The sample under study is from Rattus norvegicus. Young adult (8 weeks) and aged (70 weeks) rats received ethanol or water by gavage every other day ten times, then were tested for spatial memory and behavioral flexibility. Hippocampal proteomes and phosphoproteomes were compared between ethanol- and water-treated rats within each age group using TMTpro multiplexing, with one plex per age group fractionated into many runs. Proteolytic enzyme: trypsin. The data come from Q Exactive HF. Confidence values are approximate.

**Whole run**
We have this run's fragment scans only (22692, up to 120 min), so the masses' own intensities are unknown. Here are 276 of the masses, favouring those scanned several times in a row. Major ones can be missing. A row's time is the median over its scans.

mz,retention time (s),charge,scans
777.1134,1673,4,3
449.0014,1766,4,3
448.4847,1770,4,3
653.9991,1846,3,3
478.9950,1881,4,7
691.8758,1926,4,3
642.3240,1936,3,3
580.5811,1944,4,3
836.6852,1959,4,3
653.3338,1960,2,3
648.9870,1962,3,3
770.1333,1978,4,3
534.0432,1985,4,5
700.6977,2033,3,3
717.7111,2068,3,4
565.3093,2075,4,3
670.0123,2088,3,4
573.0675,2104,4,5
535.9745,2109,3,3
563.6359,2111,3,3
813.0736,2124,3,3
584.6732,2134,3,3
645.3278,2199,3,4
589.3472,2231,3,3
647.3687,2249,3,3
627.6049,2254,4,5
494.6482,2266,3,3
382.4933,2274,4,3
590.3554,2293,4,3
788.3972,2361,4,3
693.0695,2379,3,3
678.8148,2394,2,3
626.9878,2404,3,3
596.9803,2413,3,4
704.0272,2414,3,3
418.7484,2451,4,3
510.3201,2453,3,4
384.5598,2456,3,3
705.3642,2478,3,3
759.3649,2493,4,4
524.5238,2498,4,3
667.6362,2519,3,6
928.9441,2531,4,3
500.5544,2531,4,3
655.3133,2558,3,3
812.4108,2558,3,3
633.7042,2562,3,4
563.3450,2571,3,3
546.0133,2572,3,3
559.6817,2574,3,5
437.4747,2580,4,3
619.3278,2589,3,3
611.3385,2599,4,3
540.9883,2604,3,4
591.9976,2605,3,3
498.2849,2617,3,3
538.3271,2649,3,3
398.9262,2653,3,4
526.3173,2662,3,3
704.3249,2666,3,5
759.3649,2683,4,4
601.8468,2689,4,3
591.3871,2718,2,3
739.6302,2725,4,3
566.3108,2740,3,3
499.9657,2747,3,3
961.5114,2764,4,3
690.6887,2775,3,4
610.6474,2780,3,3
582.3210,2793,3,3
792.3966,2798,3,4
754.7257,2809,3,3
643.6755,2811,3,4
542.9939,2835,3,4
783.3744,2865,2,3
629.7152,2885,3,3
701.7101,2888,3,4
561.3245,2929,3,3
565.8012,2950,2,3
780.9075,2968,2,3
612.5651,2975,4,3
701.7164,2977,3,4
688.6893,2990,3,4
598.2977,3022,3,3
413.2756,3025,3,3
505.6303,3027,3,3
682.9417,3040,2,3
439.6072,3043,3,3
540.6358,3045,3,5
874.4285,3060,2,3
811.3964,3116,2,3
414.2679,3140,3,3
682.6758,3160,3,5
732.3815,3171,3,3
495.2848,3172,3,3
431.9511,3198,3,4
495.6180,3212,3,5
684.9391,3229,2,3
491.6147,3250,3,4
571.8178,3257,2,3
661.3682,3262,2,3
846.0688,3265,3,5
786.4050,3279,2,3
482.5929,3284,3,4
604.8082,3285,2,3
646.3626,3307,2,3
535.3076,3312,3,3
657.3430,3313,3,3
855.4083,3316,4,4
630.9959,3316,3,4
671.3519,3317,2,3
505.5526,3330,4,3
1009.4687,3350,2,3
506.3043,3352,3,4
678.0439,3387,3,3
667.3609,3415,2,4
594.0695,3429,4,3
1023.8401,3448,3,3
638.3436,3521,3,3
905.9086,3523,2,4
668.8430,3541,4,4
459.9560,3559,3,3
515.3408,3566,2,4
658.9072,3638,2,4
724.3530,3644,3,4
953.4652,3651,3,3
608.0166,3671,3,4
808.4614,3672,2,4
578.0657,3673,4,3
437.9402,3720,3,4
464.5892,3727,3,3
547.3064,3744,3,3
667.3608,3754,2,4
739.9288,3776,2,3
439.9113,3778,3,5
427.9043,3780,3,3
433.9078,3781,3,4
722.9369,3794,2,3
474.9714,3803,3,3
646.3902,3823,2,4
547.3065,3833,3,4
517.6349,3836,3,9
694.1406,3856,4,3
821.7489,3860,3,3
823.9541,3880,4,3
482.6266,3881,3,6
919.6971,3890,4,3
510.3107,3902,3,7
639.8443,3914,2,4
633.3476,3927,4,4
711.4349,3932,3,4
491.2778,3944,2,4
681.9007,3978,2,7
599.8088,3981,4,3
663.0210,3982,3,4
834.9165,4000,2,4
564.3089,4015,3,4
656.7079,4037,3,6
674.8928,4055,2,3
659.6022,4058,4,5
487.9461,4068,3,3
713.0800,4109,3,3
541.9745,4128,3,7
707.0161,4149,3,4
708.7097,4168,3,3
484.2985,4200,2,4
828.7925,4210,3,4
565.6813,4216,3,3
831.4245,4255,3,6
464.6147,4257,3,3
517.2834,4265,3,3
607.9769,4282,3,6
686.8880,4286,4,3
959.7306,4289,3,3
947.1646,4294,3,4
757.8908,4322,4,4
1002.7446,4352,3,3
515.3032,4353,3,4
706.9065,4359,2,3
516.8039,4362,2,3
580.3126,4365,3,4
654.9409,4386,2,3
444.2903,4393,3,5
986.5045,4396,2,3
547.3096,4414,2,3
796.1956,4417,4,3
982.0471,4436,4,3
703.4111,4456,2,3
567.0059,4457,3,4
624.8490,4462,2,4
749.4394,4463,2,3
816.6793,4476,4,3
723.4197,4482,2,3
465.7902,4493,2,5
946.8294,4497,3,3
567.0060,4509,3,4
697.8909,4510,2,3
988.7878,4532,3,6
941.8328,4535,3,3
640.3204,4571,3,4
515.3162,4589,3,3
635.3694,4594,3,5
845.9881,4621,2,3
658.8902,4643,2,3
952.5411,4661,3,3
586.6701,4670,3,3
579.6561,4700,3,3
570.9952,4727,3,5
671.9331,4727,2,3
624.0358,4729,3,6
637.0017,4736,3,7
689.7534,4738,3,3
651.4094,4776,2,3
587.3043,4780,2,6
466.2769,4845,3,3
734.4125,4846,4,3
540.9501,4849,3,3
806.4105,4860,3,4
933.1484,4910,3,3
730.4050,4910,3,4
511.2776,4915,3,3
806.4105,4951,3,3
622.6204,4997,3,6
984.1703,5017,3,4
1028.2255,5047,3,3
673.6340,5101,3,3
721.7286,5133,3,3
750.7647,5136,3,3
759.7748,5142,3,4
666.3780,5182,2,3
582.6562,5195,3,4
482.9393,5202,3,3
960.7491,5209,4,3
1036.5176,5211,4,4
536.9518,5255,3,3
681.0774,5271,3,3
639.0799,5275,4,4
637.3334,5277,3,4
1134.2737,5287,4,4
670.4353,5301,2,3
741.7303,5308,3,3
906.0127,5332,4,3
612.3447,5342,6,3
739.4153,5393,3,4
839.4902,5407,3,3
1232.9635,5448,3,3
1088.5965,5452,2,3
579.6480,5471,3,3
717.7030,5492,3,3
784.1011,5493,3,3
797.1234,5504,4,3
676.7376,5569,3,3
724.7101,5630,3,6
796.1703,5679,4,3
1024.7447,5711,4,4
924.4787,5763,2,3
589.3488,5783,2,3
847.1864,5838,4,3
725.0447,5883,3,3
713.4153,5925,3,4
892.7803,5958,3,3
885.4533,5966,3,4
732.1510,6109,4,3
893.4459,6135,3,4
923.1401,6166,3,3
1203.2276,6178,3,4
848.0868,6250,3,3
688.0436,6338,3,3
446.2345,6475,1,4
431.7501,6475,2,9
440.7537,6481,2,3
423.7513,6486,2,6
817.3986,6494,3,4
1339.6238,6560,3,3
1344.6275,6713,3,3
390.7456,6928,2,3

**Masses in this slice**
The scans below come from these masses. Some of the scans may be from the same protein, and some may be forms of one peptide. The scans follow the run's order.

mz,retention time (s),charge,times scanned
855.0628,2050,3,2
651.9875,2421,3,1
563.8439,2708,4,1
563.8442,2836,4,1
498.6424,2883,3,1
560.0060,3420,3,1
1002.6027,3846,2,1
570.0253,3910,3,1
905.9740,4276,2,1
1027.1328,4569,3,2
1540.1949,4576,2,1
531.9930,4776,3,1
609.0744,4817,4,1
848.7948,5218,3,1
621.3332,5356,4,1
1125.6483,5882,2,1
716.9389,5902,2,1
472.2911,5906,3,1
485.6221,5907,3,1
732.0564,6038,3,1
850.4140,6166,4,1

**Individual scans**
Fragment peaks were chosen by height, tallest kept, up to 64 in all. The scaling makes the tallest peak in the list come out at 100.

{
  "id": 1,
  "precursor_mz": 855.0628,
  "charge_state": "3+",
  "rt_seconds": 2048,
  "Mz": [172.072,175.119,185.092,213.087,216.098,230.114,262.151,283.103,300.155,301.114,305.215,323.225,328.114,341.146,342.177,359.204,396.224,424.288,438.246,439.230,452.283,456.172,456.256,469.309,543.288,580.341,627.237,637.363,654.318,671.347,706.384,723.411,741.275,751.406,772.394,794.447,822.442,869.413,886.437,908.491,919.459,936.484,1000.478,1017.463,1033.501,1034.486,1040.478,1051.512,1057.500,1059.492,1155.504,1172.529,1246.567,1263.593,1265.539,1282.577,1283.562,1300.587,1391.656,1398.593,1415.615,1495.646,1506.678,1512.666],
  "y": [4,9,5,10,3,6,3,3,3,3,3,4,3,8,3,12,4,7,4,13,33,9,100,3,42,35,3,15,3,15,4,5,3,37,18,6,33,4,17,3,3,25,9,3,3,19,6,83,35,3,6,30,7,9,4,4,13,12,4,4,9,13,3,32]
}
Candidate sequences:
- [TMTpro]-FQGNANDPDQN[Deamidated]GNNTQSPPSR: 0.99
Fragment assignments: 172.072 (internal GN), 175.119 (y1), 185.092 (internal SP), 213.087 (internal DP), 216.098 (internal NT), 230.114 (internal TQ), 262.151 (y2), 301.114 (internal AND), 305.215 (cleaved tag), 328.114 (internal DPD), 341.146 (internal PDQ), 342.177 (y3-17), 359.204 (y3), 424.288 (a1), 438.246 (y4-18), 439.230 (y4-17), 452.283 (b1), 456.172 (internal DPDQ), 456.256 (y4), 543.288 (y5), 580.341 (b2), 627.237 (internal PDQN[Deamidated]GN), 637.363 (b3), 654.318 (y6-17), 671.347 (y6), 723.411 (a4), 751.406 (b4), 772.394 (y7), 794.447 (a5), 822.442 (b5), 869.413 (y8-17), 886.437 (y8), 908.491 (a6), 919.459 (b6-17), 936.484 (b6), 1000.478 (y9), 1033.501 (b7-18), 1034.486 (b7-17), 1040.478 (y10-17), 1051.512 (b7), 1057.500 (y10), 1155.504 (y11-17), 1172.529 (y11), 1246.567 (b9-17), 1263.593 (b9), 1282.577 (y12-18), 1283.562 (y12-17), 1300.587 (y12), 1391.656 (b10), 1398.593 (y13-17), 1415.615 (y13), 1495.646 (y14-17), 1506.678 (b11), 1512.666 (y14)

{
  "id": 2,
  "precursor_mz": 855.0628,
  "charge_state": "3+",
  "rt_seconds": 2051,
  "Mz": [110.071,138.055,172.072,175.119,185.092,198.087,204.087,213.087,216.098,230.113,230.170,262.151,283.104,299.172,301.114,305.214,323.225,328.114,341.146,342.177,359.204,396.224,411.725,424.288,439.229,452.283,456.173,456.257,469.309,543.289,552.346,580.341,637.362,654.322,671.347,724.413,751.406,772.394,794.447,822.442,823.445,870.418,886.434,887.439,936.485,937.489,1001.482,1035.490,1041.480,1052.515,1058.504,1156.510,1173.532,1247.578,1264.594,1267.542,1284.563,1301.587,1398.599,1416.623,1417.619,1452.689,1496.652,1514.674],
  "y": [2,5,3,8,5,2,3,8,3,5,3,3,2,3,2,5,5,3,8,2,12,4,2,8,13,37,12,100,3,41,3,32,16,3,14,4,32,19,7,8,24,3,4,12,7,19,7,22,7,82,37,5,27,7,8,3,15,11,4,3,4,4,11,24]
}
Candidate sequences:
- [TMTpro]-FQGNAN[Deamidated]DPDQNGNNTQSPPSR: 0.25
- [TMTpro]-FQGNANDPDQNGN[Deamidated]NTQSPPSR: 0.20
- [TMTpro]-FQGNANDPDQN[Deamidated]GNNTQSPPSR: 0.20
- [TMTpro]-FQGNANDPDQNGNN[Deamidated]TQSPPSR: 0.10
- something unlisted: 0.25
Too few site-determining ions to place the modification firmly.
Fragment assignments under the best match: 172.072 (internal GN), 175.119 (y1), 185.092 (internal SP), 198.087 (internal NT-18), 213.087 (internal DP), 216.098 (internal NT), 230.113 (internal TQ), 262.151 (y2), 301.114 (internal NAN[Deamidated]), 305.214 (cleaved tag), 328.114 (internal N[Deamidated]DP), 341.146 (internal PDQ), 342.177 (y3-17), 359.204 (y3), 424.288 (a1), 439.229 (y4-17), 452.283 (b1), 456.173 (internal DPDQ), 456.257 (y4), 543.289 (y5), 552.346 (a2), 580.341 (b2), 637.362 (b3), 654.322 (y6-17), 671.347 (y6), 751.406 (b4), 772.394 (y7), 794.447 (a5), 822.442 (b5), 886.434 (y8)

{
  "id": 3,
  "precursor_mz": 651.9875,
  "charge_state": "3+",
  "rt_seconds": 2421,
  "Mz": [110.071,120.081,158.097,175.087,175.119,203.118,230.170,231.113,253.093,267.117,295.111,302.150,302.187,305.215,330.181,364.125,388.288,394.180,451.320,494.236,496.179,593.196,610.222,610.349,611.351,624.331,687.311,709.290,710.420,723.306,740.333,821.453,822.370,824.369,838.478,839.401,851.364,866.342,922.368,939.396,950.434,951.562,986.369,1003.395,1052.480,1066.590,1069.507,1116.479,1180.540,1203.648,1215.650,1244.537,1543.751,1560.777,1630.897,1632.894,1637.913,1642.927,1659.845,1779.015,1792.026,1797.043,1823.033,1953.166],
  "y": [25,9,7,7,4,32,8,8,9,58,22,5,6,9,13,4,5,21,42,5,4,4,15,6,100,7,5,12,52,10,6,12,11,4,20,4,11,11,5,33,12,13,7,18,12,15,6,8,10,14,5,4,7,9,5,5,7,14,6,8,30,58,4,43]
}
Candidate sequences:
- M[Oxidation]FVNNEHDLQVC[Carbamidomethyl]K[TMTpro]: 0.99
Fragment assignments: 110.071 (imm. H), 120.081 (imm. F), 231.113 (b2-64), 253.093 (internal HD), 267.117 (a2), 295.111 (b2), 305.215 (cleaved tag), 330.181 (b3-64), 394.180 (b3), 451.320 (y1), 494.236 (internal HDLQ), 496.179 (internal NEHD), 611.351 (y2), 687.311 (b6-64), 710.420 (y3), 821.453 (y4-17), 824.369 (b7-64), 838.478 (y4), 939.396 (b8-64), 951.562 (y5), 986.369 (b8-17), 1003.395 (b8), 1052.480 (b9-64), 1066.590 (y6), 1116.479 (b9), 1180.540 (b10-64), 1203.648 (y7), 1244.537 (b10), 1543.751 (y10-17), 1560.777 (y10), 1659.845 (y11)

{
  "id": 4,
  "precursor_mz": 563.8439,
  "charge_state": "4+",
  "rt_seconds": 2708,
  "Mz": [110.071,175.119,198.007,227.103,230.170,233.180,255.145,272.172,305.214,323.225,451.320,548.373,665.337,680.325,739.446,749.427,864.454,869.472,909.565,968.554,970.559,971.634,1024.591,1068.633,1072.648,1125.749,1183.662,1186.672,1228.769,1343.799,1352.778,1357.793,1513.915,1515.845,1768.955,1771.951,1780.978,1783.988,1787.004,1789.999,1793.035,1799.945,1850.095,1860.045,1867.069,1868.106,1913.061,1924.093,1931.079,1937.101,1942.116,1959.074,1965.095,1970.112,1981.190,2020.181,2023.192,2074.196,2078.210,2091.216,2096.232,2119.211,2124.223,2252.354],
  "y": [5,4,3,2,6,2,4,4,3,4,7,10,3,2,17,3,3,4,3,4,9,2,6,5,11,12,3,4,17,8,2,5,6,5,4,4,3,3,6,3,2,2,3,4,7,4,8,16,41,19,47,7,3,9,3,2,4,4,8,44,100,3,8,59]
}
Candidate sequences:
- [TMTpro]-K[TMTpro]GN[Deamidated]DGK[TMTpro]PGLSLPR: 0.98
Fragment assignments: 175.119 (y1), 255.145 (y2-17), 272.172 (y2), 305.214 (cleaved tag), 739.446 (y7), 749.427 (y12-18^2+), 909.565 (b3), 1024.591 (b4), 1228.769 (y9), 1343.799 (y10), 1513.915 (b6), 1515.845 (y12), 1850.095 (b10-18), 1868.106 (b10), 1981.190 (b11), 2252.354 (precursor)

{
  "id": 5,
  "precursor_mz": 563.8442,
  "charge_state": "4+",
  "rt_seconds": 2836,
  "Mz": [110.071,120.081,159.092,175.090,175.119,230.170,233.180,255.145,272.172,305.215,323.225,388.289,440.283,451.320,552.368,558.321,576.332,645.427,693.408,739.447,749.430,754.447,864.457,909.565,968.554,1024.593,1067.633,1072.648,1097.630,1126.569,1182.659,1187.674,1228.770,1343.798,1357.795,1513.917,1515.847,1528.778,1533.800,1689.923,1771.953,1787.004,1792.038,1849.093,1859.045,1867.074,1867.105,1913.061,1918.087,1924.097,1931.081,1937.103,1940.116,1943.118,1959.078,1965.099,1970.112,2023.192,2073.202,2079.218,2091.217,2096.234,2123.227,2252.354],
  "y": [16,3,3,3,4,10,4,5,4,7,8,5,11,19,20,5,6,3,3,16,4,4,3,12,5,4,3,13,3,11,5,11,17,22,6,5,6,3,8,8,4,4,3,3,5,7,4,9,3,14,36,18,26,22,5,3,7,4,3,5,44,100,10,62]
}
Same precursor as scan 4, but 2 min later. Shared peaks include that scan's b4, b6, y1, y2, y7, y9, y10 and y12.
Candidate sequences:
- [TMTpro]-K[TMTpro]GN[Deamidated]DGK[TMTpro]PGLSLPR: 0.85
- something unlisted: 0.15
Fragment assignments: 175.119 (y1), 255.145 (y2-17), 272.172 (y2), 305.215 (cleaved tag), 739.447 (y7), 909.565 (b3), 1024.593 (b4), 1228.770 (y9), 1343.798 (y10), 1513.917 (b6), 1515.847 (y12), 2252.354 (precursor)

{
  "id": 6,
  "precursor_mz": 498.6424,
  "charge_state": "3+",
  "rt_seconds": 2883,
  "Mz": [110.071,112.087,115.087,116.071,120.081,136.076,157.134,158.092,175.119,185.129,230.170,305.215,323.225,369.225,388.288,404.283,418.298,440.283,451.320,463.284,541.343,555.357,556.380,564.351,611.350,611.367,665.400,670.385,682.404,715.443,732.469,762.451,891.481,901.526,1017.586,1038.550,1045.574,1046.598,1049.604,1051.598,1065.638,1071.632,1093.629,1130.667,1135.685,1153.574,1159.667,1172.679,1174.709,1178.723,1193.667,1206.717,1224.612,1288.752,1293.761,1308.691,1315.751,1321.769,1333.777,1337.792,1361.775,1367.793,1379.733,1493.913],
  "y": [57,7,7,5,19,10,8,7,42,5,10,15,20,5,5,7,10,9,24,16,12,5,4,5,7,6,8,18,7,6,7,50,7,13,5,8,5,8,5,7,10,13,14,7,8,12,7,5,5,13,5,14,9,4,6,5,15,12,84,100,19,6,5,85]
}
Candidate sequences:
- [TMTpro]-TGIRPTYILR: 0.99
Fragment assignments: 112.087 (imm. R-17), 136.076 (imm. Y), 158.092 (y1-17), 175.119 (y1), 305.215 (cleaved tag), 463.284 (b2), 564.351 (y4), 665.400 (y5), 715.443 (b4-17), 732.469 (b4), 762.451 (y6), 901.526 (y7-17), 1065.638 (a7), 1071.632 (y9-17), 1093.629 (b7), 1178.723 (a8), 1206.717 (b8), 1493.913 (precursor)

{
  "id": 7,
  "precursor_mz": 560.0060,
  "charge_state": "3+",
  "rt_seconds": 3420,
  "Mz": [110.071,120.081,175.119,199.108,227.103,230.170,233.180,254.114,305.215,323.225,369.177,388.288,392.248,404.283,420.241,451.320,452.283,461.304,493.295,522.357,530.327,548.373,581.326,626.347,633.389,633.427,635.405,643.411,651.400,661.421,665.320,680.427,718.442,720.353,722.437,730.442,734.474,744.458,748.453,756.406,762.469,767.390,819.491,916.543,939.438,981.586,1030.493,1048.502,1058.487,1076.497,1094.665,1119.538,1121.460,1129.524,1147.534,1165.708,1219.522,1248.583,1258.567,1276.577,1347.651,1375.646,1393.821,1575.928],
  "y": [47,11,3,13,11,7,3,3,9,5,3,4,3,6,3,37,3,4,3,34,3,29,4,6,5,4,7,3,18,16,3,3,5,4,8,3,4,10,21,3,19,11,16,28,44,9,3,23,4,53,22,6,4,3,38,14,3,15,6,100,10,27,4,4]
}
Candidate sequences:
- [TMTpro]-VGSLTPPSSPK[TMTpro]: 0.99
Fragment assignments: 305.215 (cleaved tag), 369.177 (internal PPSS), 404.283 (b1), 451.320 (y1), 461.304 (b2), 530.327 (b3-18), 548.373 (y2), 633.427 (a4), 635.405 (y3), 643.411 (b4-18), 661.421 (b4), 722.437 (y4), 734.474 (a5), 744.458 (b5-18), 762.469 (b5), 819.491 (y5), 916.543 (y6)

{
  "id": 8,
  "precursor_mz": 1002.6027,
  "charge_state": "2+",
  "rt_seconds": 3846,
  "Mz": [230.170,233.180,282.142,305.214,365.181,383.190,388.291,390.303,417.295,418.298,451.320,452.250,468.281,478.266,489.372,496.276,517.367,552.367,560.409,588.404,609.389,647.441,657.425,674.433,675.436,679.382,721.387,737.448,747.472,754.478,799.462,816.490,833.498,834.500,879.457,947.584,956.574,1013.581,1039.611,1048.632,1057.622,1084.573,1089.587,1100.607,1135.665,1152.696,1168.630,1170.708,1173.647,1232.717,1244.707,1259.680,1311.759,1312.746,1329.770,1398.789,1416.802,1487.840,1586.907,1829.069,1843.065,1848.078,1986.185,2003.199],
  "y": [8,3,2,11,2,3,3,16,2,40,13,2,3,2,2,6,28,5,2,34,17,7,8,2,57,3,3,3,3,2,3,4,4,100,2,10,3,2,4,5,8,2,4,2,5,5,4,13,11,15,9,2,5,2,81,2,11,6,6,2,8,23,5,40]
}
Candidate sequences:
- [TMTpro]-IVASPPSTLPQGTK[TMTpro]: 0.99
Fragment assignments: 305.214 (cleaved tag), 383.190 (internal PPST), 390.303 (a1), 418.298 (b1), 451.320 (y1), 489.372 (a2), 496.276 (internal PPSTL), 517.367 (b2), 552.367 (y2), 560.409 (a3), 588.404 (b3), 609.389 (y3), 647.441 (a4), 657.425 (b4-18), 675.436 (b4), 737.448 (y4), 754.478 (b5-18), 816.490 (y5-18), 834.500 (y5), 947.584 (y6), 956.574 (b7), 1039.611 (b8-18), 1048.632 (y7), 1057.622 (b8), 1135.665 (y8), 1152.696 (b9-18), 1170.708 (b9), 1232.717 (y9), 1311.759 (y10-18), 1312.746 (y10-17), 1329.770 (y10), 1398.789 (y11-18), 1416.802 (y11), 1487.840 (y12), 1586.907 (y13)

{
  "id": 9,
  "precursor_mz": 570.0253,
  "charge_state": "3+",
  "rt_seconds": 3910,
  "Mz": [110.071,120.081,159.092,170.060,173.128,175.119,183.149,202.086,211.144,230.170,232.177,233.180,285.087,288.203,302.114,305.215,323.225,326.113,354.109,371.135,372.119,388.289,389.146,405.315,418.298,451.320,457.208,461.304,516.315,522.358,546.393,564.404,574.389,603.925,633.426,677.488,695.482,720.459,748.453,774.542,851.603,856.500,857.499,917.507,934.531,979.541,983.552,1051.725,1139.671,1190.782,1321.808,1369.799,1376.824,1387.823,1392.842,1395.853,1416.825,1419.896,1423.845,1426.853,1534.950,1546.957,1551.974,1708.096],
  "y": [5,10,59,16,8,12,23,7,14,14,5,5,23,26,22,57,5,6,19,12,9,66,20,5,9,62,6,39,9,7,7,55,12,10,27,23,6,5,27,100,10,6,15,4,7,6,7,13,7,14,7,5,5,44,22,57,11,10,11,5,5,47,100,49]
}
Candidate sequences:
- WDSIK[TMTpro]PLLK[TMTpro]: 0.99
Fragment assignments: 159.092 (imm. W), 302.114 (b2), 305.215 (cleaved tag), 371.135 (b3-18), 389.146 (b3), 451.320 (y1), 546.393 (y2-18), 564.404 (y2), 603.925 (y5^2+), 633.426 (internal SIK[TMTpro]), 677.488 (y3), 748.453 (internal DSIK[TMTpro]), 774.542 (y4), 917.507 (b5-17), 934.531 (b5)

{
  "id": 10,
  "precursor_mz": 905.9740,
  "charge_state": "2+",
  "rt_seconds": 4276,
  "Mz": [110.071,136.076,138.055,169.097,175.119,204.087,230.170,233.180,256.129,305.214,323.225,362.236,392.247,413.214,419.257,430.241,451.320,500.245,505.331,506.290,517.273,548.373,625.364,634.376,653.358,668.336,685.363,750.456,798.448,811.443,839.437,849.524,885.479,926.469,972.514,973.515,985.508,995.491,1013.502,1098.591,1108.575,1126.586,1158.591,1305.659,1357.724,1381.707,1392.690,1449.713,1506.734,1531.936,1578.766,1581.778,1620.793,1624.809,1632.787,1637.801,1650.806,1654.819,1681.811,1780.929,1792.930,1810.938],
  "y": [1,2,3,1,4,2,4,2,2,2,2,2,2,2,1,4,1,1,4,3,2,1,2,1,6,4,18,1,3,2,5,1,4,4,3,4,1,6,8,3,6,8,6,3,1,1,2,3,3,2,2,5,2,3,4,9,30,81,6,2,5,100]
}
Candidate sequences:
- [TMTpro]-GGSFWSSIPASPASR: 0.99
Fragment assignments: 175.119 (y1), 256.129 (internal PAS), 305.214 (cleaved tag), 362.236 (b1), 413.214 (y4-17), 419.257 (b2), 430.241 (y4), 500.245 (y5-17), 506.290 (b3), 517.273 (y5), 625.364 (a4), 653.358 (b4), 668.336 (y7-17), 685.363 (y7), 798.448 (y8), 811.443 (a5), 839.437 (b5), 885.479 (y9), 926.469 (b6), 972.514 (y10), 973.515 (y10 13C), 985.508 (a7), 995.491 (b7-18), 1013.502 (b7), 1098.591 (a8), 1108.575 (b8-18), 1126.586 (b8), 1158.591 (y11), 1305.659 (y12), 1381.707 (b11), 1392.690 (y13), 1449.713 (y14), 1810.938 (precursor)

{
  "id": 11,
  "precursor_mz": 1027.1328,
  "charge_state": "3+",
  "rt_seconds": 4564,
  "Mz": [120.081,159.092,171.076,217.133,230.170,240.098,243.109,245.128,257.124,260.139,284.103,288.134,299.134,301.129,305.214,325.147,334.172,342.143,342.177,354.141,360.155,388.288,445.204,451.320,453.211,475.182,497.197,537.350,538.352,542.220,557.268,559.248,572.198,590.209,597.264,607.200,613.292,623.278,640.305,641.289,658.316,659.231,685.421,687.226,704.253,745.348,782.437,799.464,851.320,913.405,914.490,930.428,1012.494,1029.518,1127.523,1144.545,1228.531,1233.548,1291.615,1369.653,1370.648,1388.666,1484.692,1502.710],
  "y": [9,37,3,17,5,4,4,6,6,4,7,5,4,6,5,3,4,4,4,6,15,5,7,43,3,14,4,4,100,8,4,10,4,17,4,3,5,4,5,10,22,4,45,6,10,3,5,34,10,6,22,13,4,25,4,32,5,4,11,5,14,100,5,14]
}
Candidate sequences:
- TSQQNVSNASEGSTWNPFDDDNFSK[TMTpro]: 0.99
Fragment assignments: 120.081 (imm. F), 159.092 (imm. W), 171.076 (b2-18), 217.133 (internal PF-28), 243.109 (internal QN), 245.128 (internal PF), 257.124 (internal QQ), 260.139 (internal TW-28), 288.134 (internal TW), 299.134 (b3-18), 301.129 (internal WN), 305.214 (cleaved tag), 342.177 (internal QNV), 360.155 (internal PFD), 445.204 (b4), 451.320 (y1), 475.182 (internal PFDD), 538.352 (y2), 542.220 (b5-17), 559.248 (b5), 590.209 (internal PFDDD), 640.305 (b6-18), 641.289 (b6-17), 658.316 (b6), 685.421 (y3), 704.253 (internal PFDDDN), 745.348 (b7), 782.437 (y4-17), 799.464 (y4), 913.405 (b9-17), 914.490 (y5), 930.428 (b9), 1012.494 (y6-17), 1029.518 (y6), 1127.523 (y7-17), 1144.545 (y7), 1291.615 (y8), 1370.648 (y9-18), 1388.666 (y9), 1484.692 (y10-18), 1502.710 (y10)

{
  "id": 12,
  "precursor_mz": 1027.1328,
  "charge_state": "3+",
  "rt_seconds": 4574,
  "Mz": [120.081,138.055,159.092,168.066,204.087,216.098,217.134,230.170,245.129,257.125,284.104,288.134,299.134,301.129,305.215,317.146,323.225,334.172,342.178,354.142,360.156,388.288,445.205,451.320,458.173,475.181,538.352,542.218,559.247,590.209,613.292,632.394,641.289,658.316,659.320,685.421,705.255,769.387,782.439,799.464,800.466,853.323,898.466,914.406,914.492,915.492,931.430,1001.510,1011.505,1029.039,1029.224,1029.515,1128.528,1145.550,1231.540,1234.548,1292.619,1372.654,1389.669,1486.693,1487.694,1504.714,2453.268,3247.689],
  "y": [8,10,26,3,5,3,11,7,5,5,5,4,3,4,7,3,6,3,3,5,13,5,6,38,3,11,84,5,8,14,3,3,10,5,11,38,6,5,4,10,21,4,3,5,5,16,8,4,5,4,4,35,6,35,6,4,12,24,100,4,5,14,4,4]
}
Same precursor as scan 11 and at about the same time. Recurring here: scan 11's b5, b6, y1, y2, y3, y4, y5 and y6.
Candidate sequences:
- TSQQNVSNASEGSTWNPFDDDNFSK[TMTpro]: 0.90
Fragment assignments: 120.081 (imm. F), 159.092 (imm. W), 299.134 (b3-18), 305.215 (cleaved tag), 317.146 (b3), 342.178 (internal QNV), 360.156 (internal PFD), 445.205 (b4), 451.320 (y1), 475.181 (internal PFDD), 538.352 (y2), 542.218 (b5-17), 559.247 (b5), 590.209 (internal PFDDD), 641.289 (b6-17), 658.316 (b6), 685.421 (y3), 782.439 (y4-17), 799.464 (y4), 914.492 (y5), 1011.505 (y6-18), 1029.515 (y6)

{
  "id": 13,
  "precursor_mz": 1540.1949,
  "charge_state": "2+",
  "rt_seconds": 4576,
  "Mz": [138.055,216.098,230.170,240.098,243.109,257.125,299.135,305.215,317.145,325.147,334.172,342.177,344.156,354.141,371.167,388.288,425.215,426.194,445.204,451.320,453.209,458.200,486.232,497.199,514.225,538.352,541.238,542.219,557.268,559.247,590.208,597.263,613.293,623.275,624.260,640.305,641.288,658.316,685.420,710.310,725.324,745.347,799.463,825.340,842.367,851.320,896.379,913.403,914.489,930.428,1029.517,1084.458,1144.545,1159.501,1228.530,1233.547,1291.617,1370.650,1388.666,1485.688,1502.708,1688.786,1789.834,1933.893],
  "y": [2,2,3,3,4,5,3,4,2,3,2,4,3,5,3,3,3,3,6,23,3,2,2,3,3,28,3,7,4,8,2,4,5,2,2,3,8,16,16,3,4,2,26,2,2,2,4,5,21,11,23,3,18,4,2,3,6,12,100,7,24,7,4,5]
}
The same neutral mass as scan 11, at another charge and at about the same time. The peaks in common include scan 11's y3, y4, y5, y6, y7, y8, y9 and y10.
Candidate sequences:
- TSQQNVSNASEGSTWNPFDDDNFSK[TMTpro]: 0.99
Fragment assignments: 216.098 (internal SQ), 243.109 (internal QN), 257.125 (internal QQ), 299.135 (b3-18), 305.215 (cleaved tag), 317.145 (b3), 342.177 (internal QNV), 344.156 (internal SQQ), 371.167 (internal QQN), 445.204 (b4), 451.320 (y1), 458.200 (internal SQQN), 538.352 (y2), 541.238 (b5-18), 542.219 (b5-17), 559.247 (b5), 590.208 (internal PFDDD), 640.305 (b6-18), 641.288 (b6-17), 658.316 (b6), 685.420 (y3), 745.347 (b7), 799.463 (y4), 842.367 (b8-17), 913.403 (b9-17), 914.489 (y5), 930.428 (b9), 1029.517 (y6), 1144.545 (y7), 1159.501 (y18-17^2+), 1291.617 (y8), 1370.650 (y9-18), 1388.666 (y9), 1485.688 (y10-17), 1502.708 (y10), 1688.786 (y11), 1789.834 (y12), 1933.893 (y14)

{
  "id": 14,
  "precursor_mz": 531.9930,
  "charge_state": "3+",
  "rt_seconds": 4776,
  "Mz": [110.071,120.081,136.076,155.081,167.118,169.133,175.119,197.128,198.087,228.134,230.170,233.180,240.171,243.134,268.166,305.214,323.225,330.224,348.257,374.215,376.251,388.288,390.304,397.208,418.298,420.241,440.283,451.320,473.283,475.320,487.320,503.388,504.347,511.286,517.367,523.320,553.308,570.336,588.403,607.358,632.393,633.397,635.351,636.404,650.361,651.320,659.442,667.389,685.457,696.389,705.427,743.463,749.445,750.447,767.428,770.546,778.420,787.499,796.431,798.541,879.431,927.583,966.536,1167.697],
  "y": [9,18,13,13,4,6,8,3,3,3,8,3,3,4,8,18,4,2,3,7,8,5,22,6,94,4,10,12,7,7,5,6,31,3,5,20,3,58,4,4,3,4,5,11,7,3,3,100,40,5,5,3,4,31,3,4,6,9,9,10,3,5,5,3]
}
Candidate sequences:
- [TMTpro]-LIPGLEPPVAQR: 0.99
Fragment assignments: 155.081 (internal PG), 169.133 (internal PV-28), 175.119 (y1), 197.128 (internal PV), 243.134 (internal LE), 268.166 (internal IPG), 305.214 (cleaved tag), 374.215 (y3), 390.304 (a1), 397.208 (internal PGLE), 418.298 (b1), 473.283 (y4), 503.388 (a2), 553.308 (y5-17), 570.336 (y5), 650.361 (y6-17), 667.389 (y6), 685.457 (b4), 770.546 (a5), 778.420 (y7-18), 796.431 (y7), 798.541 (b5), 927.583 (b6), 966.536 (y9)

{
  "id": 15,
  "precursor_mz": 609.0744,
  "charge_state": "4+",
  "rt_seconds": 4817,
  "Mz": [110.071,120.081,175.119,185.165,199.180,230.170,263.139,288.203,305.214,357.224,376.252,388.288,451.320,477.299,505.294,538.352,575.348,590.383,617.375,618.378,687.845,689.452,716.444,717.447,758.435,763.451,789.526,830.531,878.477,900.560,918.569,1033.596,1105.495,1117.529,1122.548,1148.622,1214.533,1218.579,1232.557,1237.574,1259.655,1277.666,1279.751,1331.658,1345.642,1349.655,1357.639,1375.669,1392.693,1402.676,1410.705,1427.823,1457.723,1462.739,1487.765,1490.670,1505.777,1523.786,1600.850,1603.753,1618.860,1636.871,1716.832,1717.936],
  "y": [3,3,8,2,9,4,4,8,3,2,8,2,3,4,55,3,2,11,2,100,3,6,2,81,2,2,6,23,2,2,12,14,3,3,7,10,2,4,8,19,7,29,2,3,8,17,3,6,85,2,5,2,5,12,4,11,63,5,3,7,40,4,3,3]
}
Candidate sequences:
- [TMTpro]-AELVLIDEDDEK[TMTpro]S[Phospho]LR: 0.99
Fragment assignments: 175.119 (y1), 288.203 (y2), 305.214 (cleaved tag), 357.224 (y3-98), 376.252 (b1), 477.299 (a2), 505.294 (b2), 590.383 (a3), 618.378 (b3), 689.452 (a4), 717.447 (b4), 789.526 (y4-98), 830.531 (b5), 918.569 (y5-98), 1033.596 (y6-98), 1148.622 (y7-98), 1277.666 (y8-98), 1357.639 (y8-18), 1392.693 (y9-98), 1490.670 (y9), 1505.777 (y10-98), 1603.753 (y10), 1618.860 (y11-98), 1716.832 (y11), 1717.936 (y12-98)

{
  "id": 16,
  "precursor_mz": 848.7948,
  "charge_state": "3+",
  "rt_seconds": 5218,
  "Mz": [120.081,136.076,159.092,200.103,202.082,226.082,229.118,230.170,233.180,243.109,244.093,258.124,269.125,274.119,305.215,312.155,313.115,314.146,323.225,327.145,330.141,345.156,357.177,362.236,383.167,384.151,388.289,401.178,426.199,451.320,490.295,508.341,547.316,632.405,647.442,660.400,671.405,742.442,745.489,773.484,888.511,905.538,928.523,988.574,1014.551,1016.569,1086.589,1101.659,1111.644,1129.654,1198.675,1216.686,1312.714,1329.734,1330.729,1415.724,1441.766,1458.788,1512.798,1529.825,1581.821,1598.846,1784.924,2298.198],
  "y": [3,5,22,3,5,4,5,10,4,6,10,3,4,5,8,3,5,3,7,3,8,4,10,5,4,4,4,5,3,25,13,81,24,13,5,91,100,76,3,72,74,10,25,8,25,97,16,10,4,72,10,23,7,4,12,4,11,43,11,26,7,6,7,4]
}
Candidate sequences:
- [TMTpro]-GQGLLDQISNQASWAYGK[TMTpro]: 0.99
Fragment assignments: 136.076 (imm. Y), 159.092 (imm. W), 200.103 (internal QA), 202.082 (internal SN), 229.118 (internal LD), 243.109 (internal NQ), 244.093 (internal DQ), 258.124 (internal WA), 274.119 (internal SW), 305.215 (cleaved tag), 314.146 (internal NQA), 327.145 (internal ASW-18), 330.141 (internal SNQ), 345.156 (internal ASW), 357.177 (internal LDQ), 362.236 (b1), 401.178 (internal SNQA), 451.320 (y1), 490.295 (b2), 508.341 (y2), 547.316 (b3), 632.405 (a4), 660.400 (b4), 671.405 (y3), 742.442 (y4), 745.489 (a5), 773.484 (b5), 888.511 (b6), 928.523 (y5), 988.574 (a7), 1016.569 (b7), 1086.589 (y7), 1101.659 (a8), 1111.644 (b8-18), 1129.654 (b8), 1198.675 (b9-18), 1216.686 (b9), 1312.714 (b10-18), 1330.729 (b10), 1415.724 (y10), 1441.766 (b11-17), 1458.788 (b11), 1512.798 (b12-17), 1529.825 (b12), 1598.846 (b13-18), 1784.924 (b14-18)

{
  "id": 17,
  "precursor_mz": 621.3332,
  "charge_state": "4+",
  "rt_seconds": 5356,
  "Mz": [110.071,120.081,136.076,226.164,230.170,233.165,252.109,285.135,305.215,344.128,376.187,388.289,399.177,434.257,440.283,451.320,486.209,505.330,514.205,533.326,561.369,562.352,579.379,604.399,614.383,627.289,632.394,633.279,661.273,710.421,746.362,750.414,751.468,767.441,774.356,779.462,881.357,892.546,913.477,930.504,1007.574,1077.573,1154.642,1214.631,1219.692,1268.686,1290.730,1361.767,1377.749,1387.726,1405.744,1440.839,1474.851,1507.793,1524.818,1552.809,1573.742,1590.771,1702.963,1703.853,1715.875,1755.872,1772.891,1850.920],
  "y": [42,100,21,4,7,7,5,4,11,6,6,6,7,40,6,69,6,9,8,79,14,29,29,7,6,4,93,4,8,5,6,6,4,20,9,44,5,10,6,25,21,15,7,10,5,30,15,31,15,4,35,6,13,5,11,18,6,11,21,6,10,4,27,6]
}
Candidate sequences:
- [TMTpro]-EVVFLDFNHFYGMQK[TMTpro]: 0.99
Fragment assignments: 110.071 (imm. H), 120.081 (imm. F), 136.076 (imm. Y), 226.164 (y1^2+), 252.109 (internal NH), 285.135 (internal HF), 305.215 (cleaved tag), 376.187 (internal FLD), 399.177 (internal FNH), 434.257 (b1), 451.320 (y1), 505.330 (a2), 514.205 (internal DFNH), 533.326 (b2), 561.369 (y2-18), 562.352 (y2-17), 579.379 (y2), 604.399 (a3), 614.383 (b3-18), 632.394 (b3), 710.421 (y3), 750.414 (y4-17), 751.468 (a4), 767.441 (y4), 779.462 (b4), 892.546 (b5), 913.477 (y5-17), 930.504 (y5), 1007.574 (b6), 1077.573 (y6), 1154.642 (b7), 1214.631 (y7), 1268.686 (b8), 1377.749 (a9), 1387.726 (b9-18), 1405.744 (b9), 1524.818 (a10), 1552.809 (b10), 1573.742 (y10-17), 1590.771 (y10), 1703.853 (y11), 1715.875 (b11), 1755.872 (b12-17), 1772.891 (b12), 1850.920 (y12)

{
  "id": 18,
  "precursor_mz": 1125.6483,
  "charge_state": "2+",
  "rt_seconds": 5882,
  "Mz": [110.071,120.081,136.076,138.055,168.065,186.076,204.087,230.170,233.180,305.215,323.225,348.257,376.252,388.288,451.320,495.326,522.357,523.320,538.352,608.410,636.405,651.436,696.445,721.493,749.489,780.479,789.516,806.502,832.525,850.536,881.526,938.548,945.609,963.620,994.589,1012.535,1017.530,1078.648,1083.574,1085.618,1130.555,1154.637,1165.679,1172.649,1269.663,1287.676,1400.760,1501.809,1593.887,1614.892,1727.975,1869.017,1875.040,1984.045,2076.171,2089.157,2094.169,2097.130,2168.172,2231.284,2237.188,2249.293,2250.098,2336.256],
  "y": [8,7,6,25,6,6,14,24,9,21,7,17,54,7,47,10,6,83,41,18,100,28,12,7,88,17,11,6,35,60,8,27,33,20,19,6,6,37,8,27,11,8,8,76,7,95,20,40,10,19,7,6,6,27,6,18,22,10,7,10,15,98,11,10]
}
Candidate sequences:
- [TMTpro]-AFIITIN[Deamidated]SFGTELSK[TMTpro]: 0.99
Fragment assignments: 120.081 (imm. F), 305.215 (cleaved tag), 348.257 (a1), 376.252 (b1), 451.320 (y1), 495.326 (a2), 523.320 (b2), 538.352 (y2), 608.410 (a3), 636.405 (b3), 651.436 (y3), 721.493 (a4), 749.489 (b4), 780.479 (y4), 832.525 (b5-18), 850.536 (b5), 881.526 (y5), 938.548 (y6), 945.609 (b6-18), 963.620 (b6), 1078.648 (b7), 1085.618 (y7), 1154.637 (y8-18), 1165.679 (b8), 1172.649 (y8), 1269.663 (y9-18), 1287.676 (y9), 1400.760 (y10), 1501.809 (y11), 1614.892 (y12), 1727.975 (y13), 1875.040 (y14)

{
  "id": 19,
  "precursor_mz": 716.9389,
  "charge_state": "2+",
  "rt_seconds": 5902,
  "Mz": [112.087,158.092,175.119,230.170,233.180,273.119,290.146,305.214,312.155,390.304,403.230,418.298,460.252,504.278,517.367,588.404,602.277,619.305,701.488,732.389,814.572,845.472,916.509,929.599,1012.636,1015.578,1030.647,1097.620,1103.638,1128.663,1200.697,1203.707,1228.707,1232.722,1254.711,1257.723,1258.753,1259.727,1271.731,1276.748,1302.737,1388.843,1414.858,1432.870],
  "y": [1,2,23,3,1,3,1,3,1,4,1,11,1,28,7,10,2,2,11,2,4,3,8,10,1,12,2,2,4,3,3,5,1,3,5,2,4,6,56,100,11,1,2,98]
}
Candidate sequences:
- [TMTpro]-LVALLDTLDR: 0.99
Fragment assignments: 112.087 (imm. R-17), 158.092 (y1-17), 175.119 (y1), 273.119 (y2-17), 290.146 (y2), 305.214 (cleaved tag), 390.304 (a1), 403.230 (y3), 418.298 (b1), 504.278 (y4), 517.367 (b2), 588.404 (b3), 602.277 (y5-17), 619.305 (y5), 701.488 (b4), 732.389 (y6), 814.572 (b5), 845.472 (y7), 916.509 (y8), 929.599 (b6), 1012.636 (b7-18), 1015.578 (y9), 1030.647 (b7), 1258.753 (b9), 1432.870 (precursor)

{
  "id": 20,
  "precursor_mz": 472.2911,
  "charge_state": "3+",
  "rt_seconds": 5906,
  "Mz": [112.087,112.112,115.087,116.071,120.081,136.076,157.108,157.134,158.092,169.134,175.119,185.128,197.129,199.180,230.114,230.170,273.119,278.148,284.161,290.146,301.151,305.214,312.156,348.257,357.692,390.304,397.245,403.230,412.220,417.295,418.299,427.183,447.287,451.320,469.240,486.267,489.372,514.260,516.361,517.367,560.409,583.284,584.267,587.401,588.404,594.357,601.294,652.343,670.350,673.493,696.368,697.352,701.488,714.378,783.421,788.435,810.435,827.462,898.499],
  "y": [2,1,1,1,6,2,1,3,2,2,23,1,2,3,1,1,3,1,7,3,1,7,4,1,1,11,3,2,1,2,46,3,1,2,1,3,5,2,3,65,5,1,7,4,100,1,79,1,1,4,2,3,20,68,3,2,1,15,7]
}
Compared with scan 19, this peptide measures about 18.01 Da lighter. Shared peaks include scan 19's b1, b2, b3, b4, y1, y2 and y3. Moved by the same mass: that scan's y4 to 486.267, y5 to 601.294, y6 to 714.378, y7 to 827.462, y8 to 898.499.
Candidate sequences:
- [TMTpro]-LVALLDT[Dehydrated]LDR: 0.90
Fragment assignments: 112.087 (imm. R-17), 157.108 (y1-18), 157.134 (internal AL-28), 158.092 (y1-17), 169.134 (internal T[Dehydrated]L-28), 175.119 (y1), 185.128 (internal AL), 197.129 (internal T[Dehydrated]L), 273.119 (y2-17), 290.146 (y2), 301.151 (y5^2+), 305.214 (cleaved tag), 312.156 (internal LDT[Dehydrated]), 357.692 (y6^2+), 390.304 (a1), 403.230 (y3), 418.299 (b1), 427.183 (internal DT[Dehydrated]LD), 469.240 (y4-17), 486.267 (y4), 489.372 (a2), 517.367 (b2), 560.409 (a3), 583.284 (y5-18), 584.267 (y5-17), 588.404 (b3), 601.294 (y5), 673.493 (a4), 696.368 (y6-18), 697.352 (y6-17), 701.488 (b4), 714.378 (y6), 810.435 (y7-17), 827.462 (y7), 898.499 (y8)

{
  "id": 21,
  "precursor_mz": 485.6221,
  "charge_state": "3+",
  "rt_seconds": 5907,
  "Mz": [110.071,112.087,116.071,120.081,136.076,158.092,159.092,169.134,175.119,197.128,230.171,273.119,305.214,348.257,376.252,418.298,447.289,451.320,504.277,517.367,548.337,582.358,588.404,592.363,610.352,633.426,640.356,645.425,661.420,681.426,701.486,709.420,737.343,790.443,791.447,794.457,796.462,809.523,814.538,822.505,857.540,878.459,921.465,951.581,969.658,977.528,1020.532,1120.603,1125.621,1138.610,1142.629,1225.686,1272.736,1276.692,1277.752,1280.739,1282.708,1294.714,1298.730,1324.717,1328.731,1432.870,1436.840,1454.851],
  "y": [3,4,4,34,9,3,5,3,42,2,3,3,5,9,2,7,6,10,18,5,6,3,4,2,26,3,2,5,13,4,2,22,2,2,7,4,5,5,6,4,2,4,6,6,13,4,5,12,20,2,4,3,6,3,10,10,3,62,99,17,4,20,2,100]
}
Compared with scan 19, the neutral mass is about 21.98 Da heavier. Shared peaks include scan 19's b1, b2, b3, b4, y1 and y4. Shifted by that mass: that scan's b6 to 951.581, b9 to 1280.739.
Candidate sequences:
- [TMTpro]-LVALLDTLDR plus a sodium ion in place of a proton (+21.982 Da), site not determined: 0.90
Fragment assignments: 112.087 (imm. R-17), 158.092 (y1-17), 175.119 (y1), 273.119 (y2-17), 305.214 (cleaved tag), 418.298 (b1), 504.277 (y4), 517.367 (b2), 588.404 (b3), 701.486 (b4), 737.343 (y6-17), 921.465 (y8-17), 951.581 (b6), 1020.532 (y9-17), 1280.739 (b9), 1454.851 (precursor)

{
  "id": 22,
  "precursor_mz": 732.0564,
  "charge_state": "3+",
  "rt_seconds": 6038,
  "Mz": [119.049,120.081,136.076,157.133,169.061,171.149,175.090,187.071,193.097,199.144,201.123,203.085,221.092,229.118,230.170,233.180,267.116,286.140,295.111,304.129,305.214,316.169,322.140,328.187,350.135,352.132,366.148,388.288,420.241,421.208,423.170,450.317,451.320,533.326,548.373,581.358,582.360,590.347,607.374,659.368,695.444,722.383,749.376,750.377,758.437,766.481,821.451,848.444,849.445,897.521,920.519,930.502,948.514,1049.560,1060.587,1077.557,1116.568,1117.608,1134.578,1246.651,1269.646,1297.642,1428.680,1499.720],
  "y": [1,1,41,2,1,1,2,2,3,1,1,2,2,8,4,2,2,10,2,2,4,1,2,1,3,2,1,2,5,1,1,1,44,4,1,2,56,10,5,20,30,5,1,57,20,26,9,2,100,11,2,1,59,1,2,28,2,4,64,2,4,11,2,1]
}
Candidate sequences:
- [TMTpro]-DLGC[Carbamidomethyl]VVEGYMALMK[TMTpro]: 0.99
Fragment assignments: 136.076 (imm. Y), 169.061 (internal EG-18), 171.149 (internal VV-28), 175.090 (internal MA-28), 187.071 (internal EG), 193.097 (internal GY-28), 199.144 (internal VV), 201.123 (internal VE-28), 203.085 (internal MA), 221.092 (internal GY), 229.118 (internal VE), 267.116 (internal YM-28), 286.140 (internal VEG), 295.111 (internal YM), 305.214 (cleaved tag), 316.169 (internal MAL), 328.187 (internal VVE), 350.135 (internal EGY), 352.132 (internal GYM), 366.148 (internal YMA), 420.241 (b1), 423.170 (internal GYMA), 451.320 (y1), 533.326 (b2), 582.360 (y2), 590.347 (b3), 695.444 (y3), 722.383 (a4), 750.377 (b4), 766.481 (y4), 821.451 (a5), 849.445 (b5), 897.521 (y5), 920.519 (a6), 930.502 (b6-18), 948.514 (b6), 1049.560 (a7), 1060.587 (y6), 1077.557 (b7), 1116.568 (b8-18), 1117.608 (y7), 1134.578 (b8), 1246.651 (y8), 1269.646 (a9), 1297.642 (b9), 1428.680 (b10), 1499.720 (b11)

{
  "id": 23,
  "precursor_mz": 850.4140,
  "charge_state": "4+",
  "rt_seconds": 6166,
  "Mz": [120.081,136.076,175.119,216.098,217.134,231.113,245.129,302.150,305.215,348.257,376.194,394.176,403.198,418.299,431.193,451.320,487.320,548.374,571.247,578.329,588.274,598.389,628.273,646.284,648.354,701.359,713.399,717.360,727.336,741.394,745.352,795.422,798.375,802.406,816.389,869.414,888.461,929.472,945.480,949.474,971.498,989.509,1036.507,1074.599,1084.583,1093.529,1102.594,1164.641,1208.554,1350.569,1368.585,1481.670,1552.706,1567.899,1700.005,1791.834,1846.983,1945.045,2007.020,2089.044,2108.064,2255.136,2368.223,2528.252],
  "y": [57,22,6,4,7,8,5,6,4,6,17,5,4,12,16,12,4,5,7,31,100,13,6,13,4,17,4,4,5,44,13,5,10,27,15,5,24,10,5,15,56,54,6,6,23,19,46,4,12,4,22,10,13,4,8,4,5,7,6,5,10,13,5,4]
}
Candidate sequences:
- [TMTpro]-LC[Carbamidomethyl]YFTLPFGESQVAIC[Carbamidomethyl]DGSFTIPDNSR: 0.99
Fragment assignments: 120.081 (imm. F), 136.076 (imm. Y), 175.119 (y1), 216.098 (internal SQ), 217.134 (internal PF-28), 245.129 (internal PF), 302.150 (internal PFG), 305.215 (cleaved tag), 376.194 (y3), 418.299 (b1), 431.193 (internal PFGE), 571.247 (y5-17), 578.329 (b2), 588.274 (y5), 646.284 (internal PFGESQ), 701.359 (y6), 713.399 (a3), 741.394 (b3), 802.406 (y7), 888.461 (b4), 949.474 (y8), 971.498 (b5-18), 989.509 (b5), 1036.507 (y9), 1074.599 (a6), 1084.583 (b6-18), 1093.529 (y10), 1102.594 (b6), 1208.554 (y11), 1350.569 (y12-18), 1368.585 (y12), 1481.670 (y13), 1552.706 (y14)

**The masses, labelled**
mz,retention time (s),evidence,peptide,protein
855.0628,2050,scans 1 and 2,[TMTpro]-FQGNANDPDQN[Deamidated]GNNTQSPPSR,Cttnbp2
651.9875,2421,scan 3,M[Oxidation]FVNNEHDLQVC[Carbamidomethyl]K[TMTpro],Aak1
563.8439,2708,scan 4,[TMTpro]-K[TMTpro]GN[Deamidated]DGK[TMTpro]PGLSLPR,Cttnbp2
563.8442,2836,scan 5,[TMTpro]-K[TMTpro]GN[Deamidated]DGK[TMTpro]PGLSLPR,Cttnbp2
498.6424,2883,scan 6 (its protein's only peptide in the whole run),[TMTpro]-TGIRPTYILR,Las1l (rests on one peptide)
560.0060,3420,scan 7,[TMTpro]-VGSLTPPSSPK[TMTpro],Aak1
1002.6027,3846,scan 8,[TMTpro]-IVASPPSTLPQGTK[TMTpro],Cttnbp2
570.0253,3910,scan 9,WDSIK[TMTpro]PLLK[TMTpro],Trio
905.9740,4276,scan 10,[TMTpro]-GGSFWSSIPASPASR,Trio
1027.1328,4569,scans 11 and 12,TSQQNVSNASEGSTWNPFDDDNFSK[TMTpro],Aak1
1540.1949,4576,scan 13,TSQQNVSNASEGSTWNPFDDDNFSK[TMTpro],Aak1
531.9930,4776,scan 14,[TMTpro]-LIPGLEPPVAQR,Aak1
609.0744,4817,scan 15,[TMTpro]-AELVLIDEDDEK[TMTpro]S[Phospho]LR,Pakap
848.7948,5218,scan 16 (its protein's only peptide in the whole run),[TMTpro]-GQGLLDQISNQASWAYGK[TMTpro],Sestd1 (rests on one peptide)
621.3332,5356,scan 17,[TMTpro]-EVVFLDFNHFYGMQK[TMTpro],Plcxd3
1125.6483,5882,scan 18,[TMTpro]-AFIITIN[Deamidated]SFGTELSK[TMTpro],Atp6v0d1
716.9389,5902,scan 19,[TMTpro]-LVALLDTLDR,Ptpa
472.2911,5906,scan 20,[TMTpro]-LVALLDT[Dehydrated]LDR,Ptpa
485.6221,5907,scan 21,"[TMTpro]-LVALLDTLDR plus a sodium ion in place of a proton (+21.982 Da), site not determined",Ptpa
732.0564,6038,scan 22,[TMTpro]-DLGC[Carbamidomethyl]VVEGYMALMK[TMTpro],Trio
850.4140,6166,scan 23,[TMTpro]-LC[Carbamidomethyl]YFTLPFGESQVAIC[Carbamidomethyl]DGSFTIPDNSR,Aak1

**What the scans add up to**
- Scans 1, 4, 5 and 8: 3 peptides of Cortactin-binding protein 2 (Cttnbp2, Q2IBD4). These scans cover residues 270-282, 449-469 and 573-586 of its 1649 residues. Scan 2 may belong here too.
- Scans 3, 7, 11, 12, 13, 14 and 23: 5 peptides of AP2-associated protein kinase 1 (Aak1, P0C1X8). These scans cover residues 76-88, 255-281, 617-627, 682-706 and 833-844 of its 962 residues.
- Scans 9, 10 and 22: 3 peptides of Triple functional domain protein (Trio, F1M0Z1). These scans cover residues 135-143, 1988-2001 and 2487-2501 of its 3100 residues.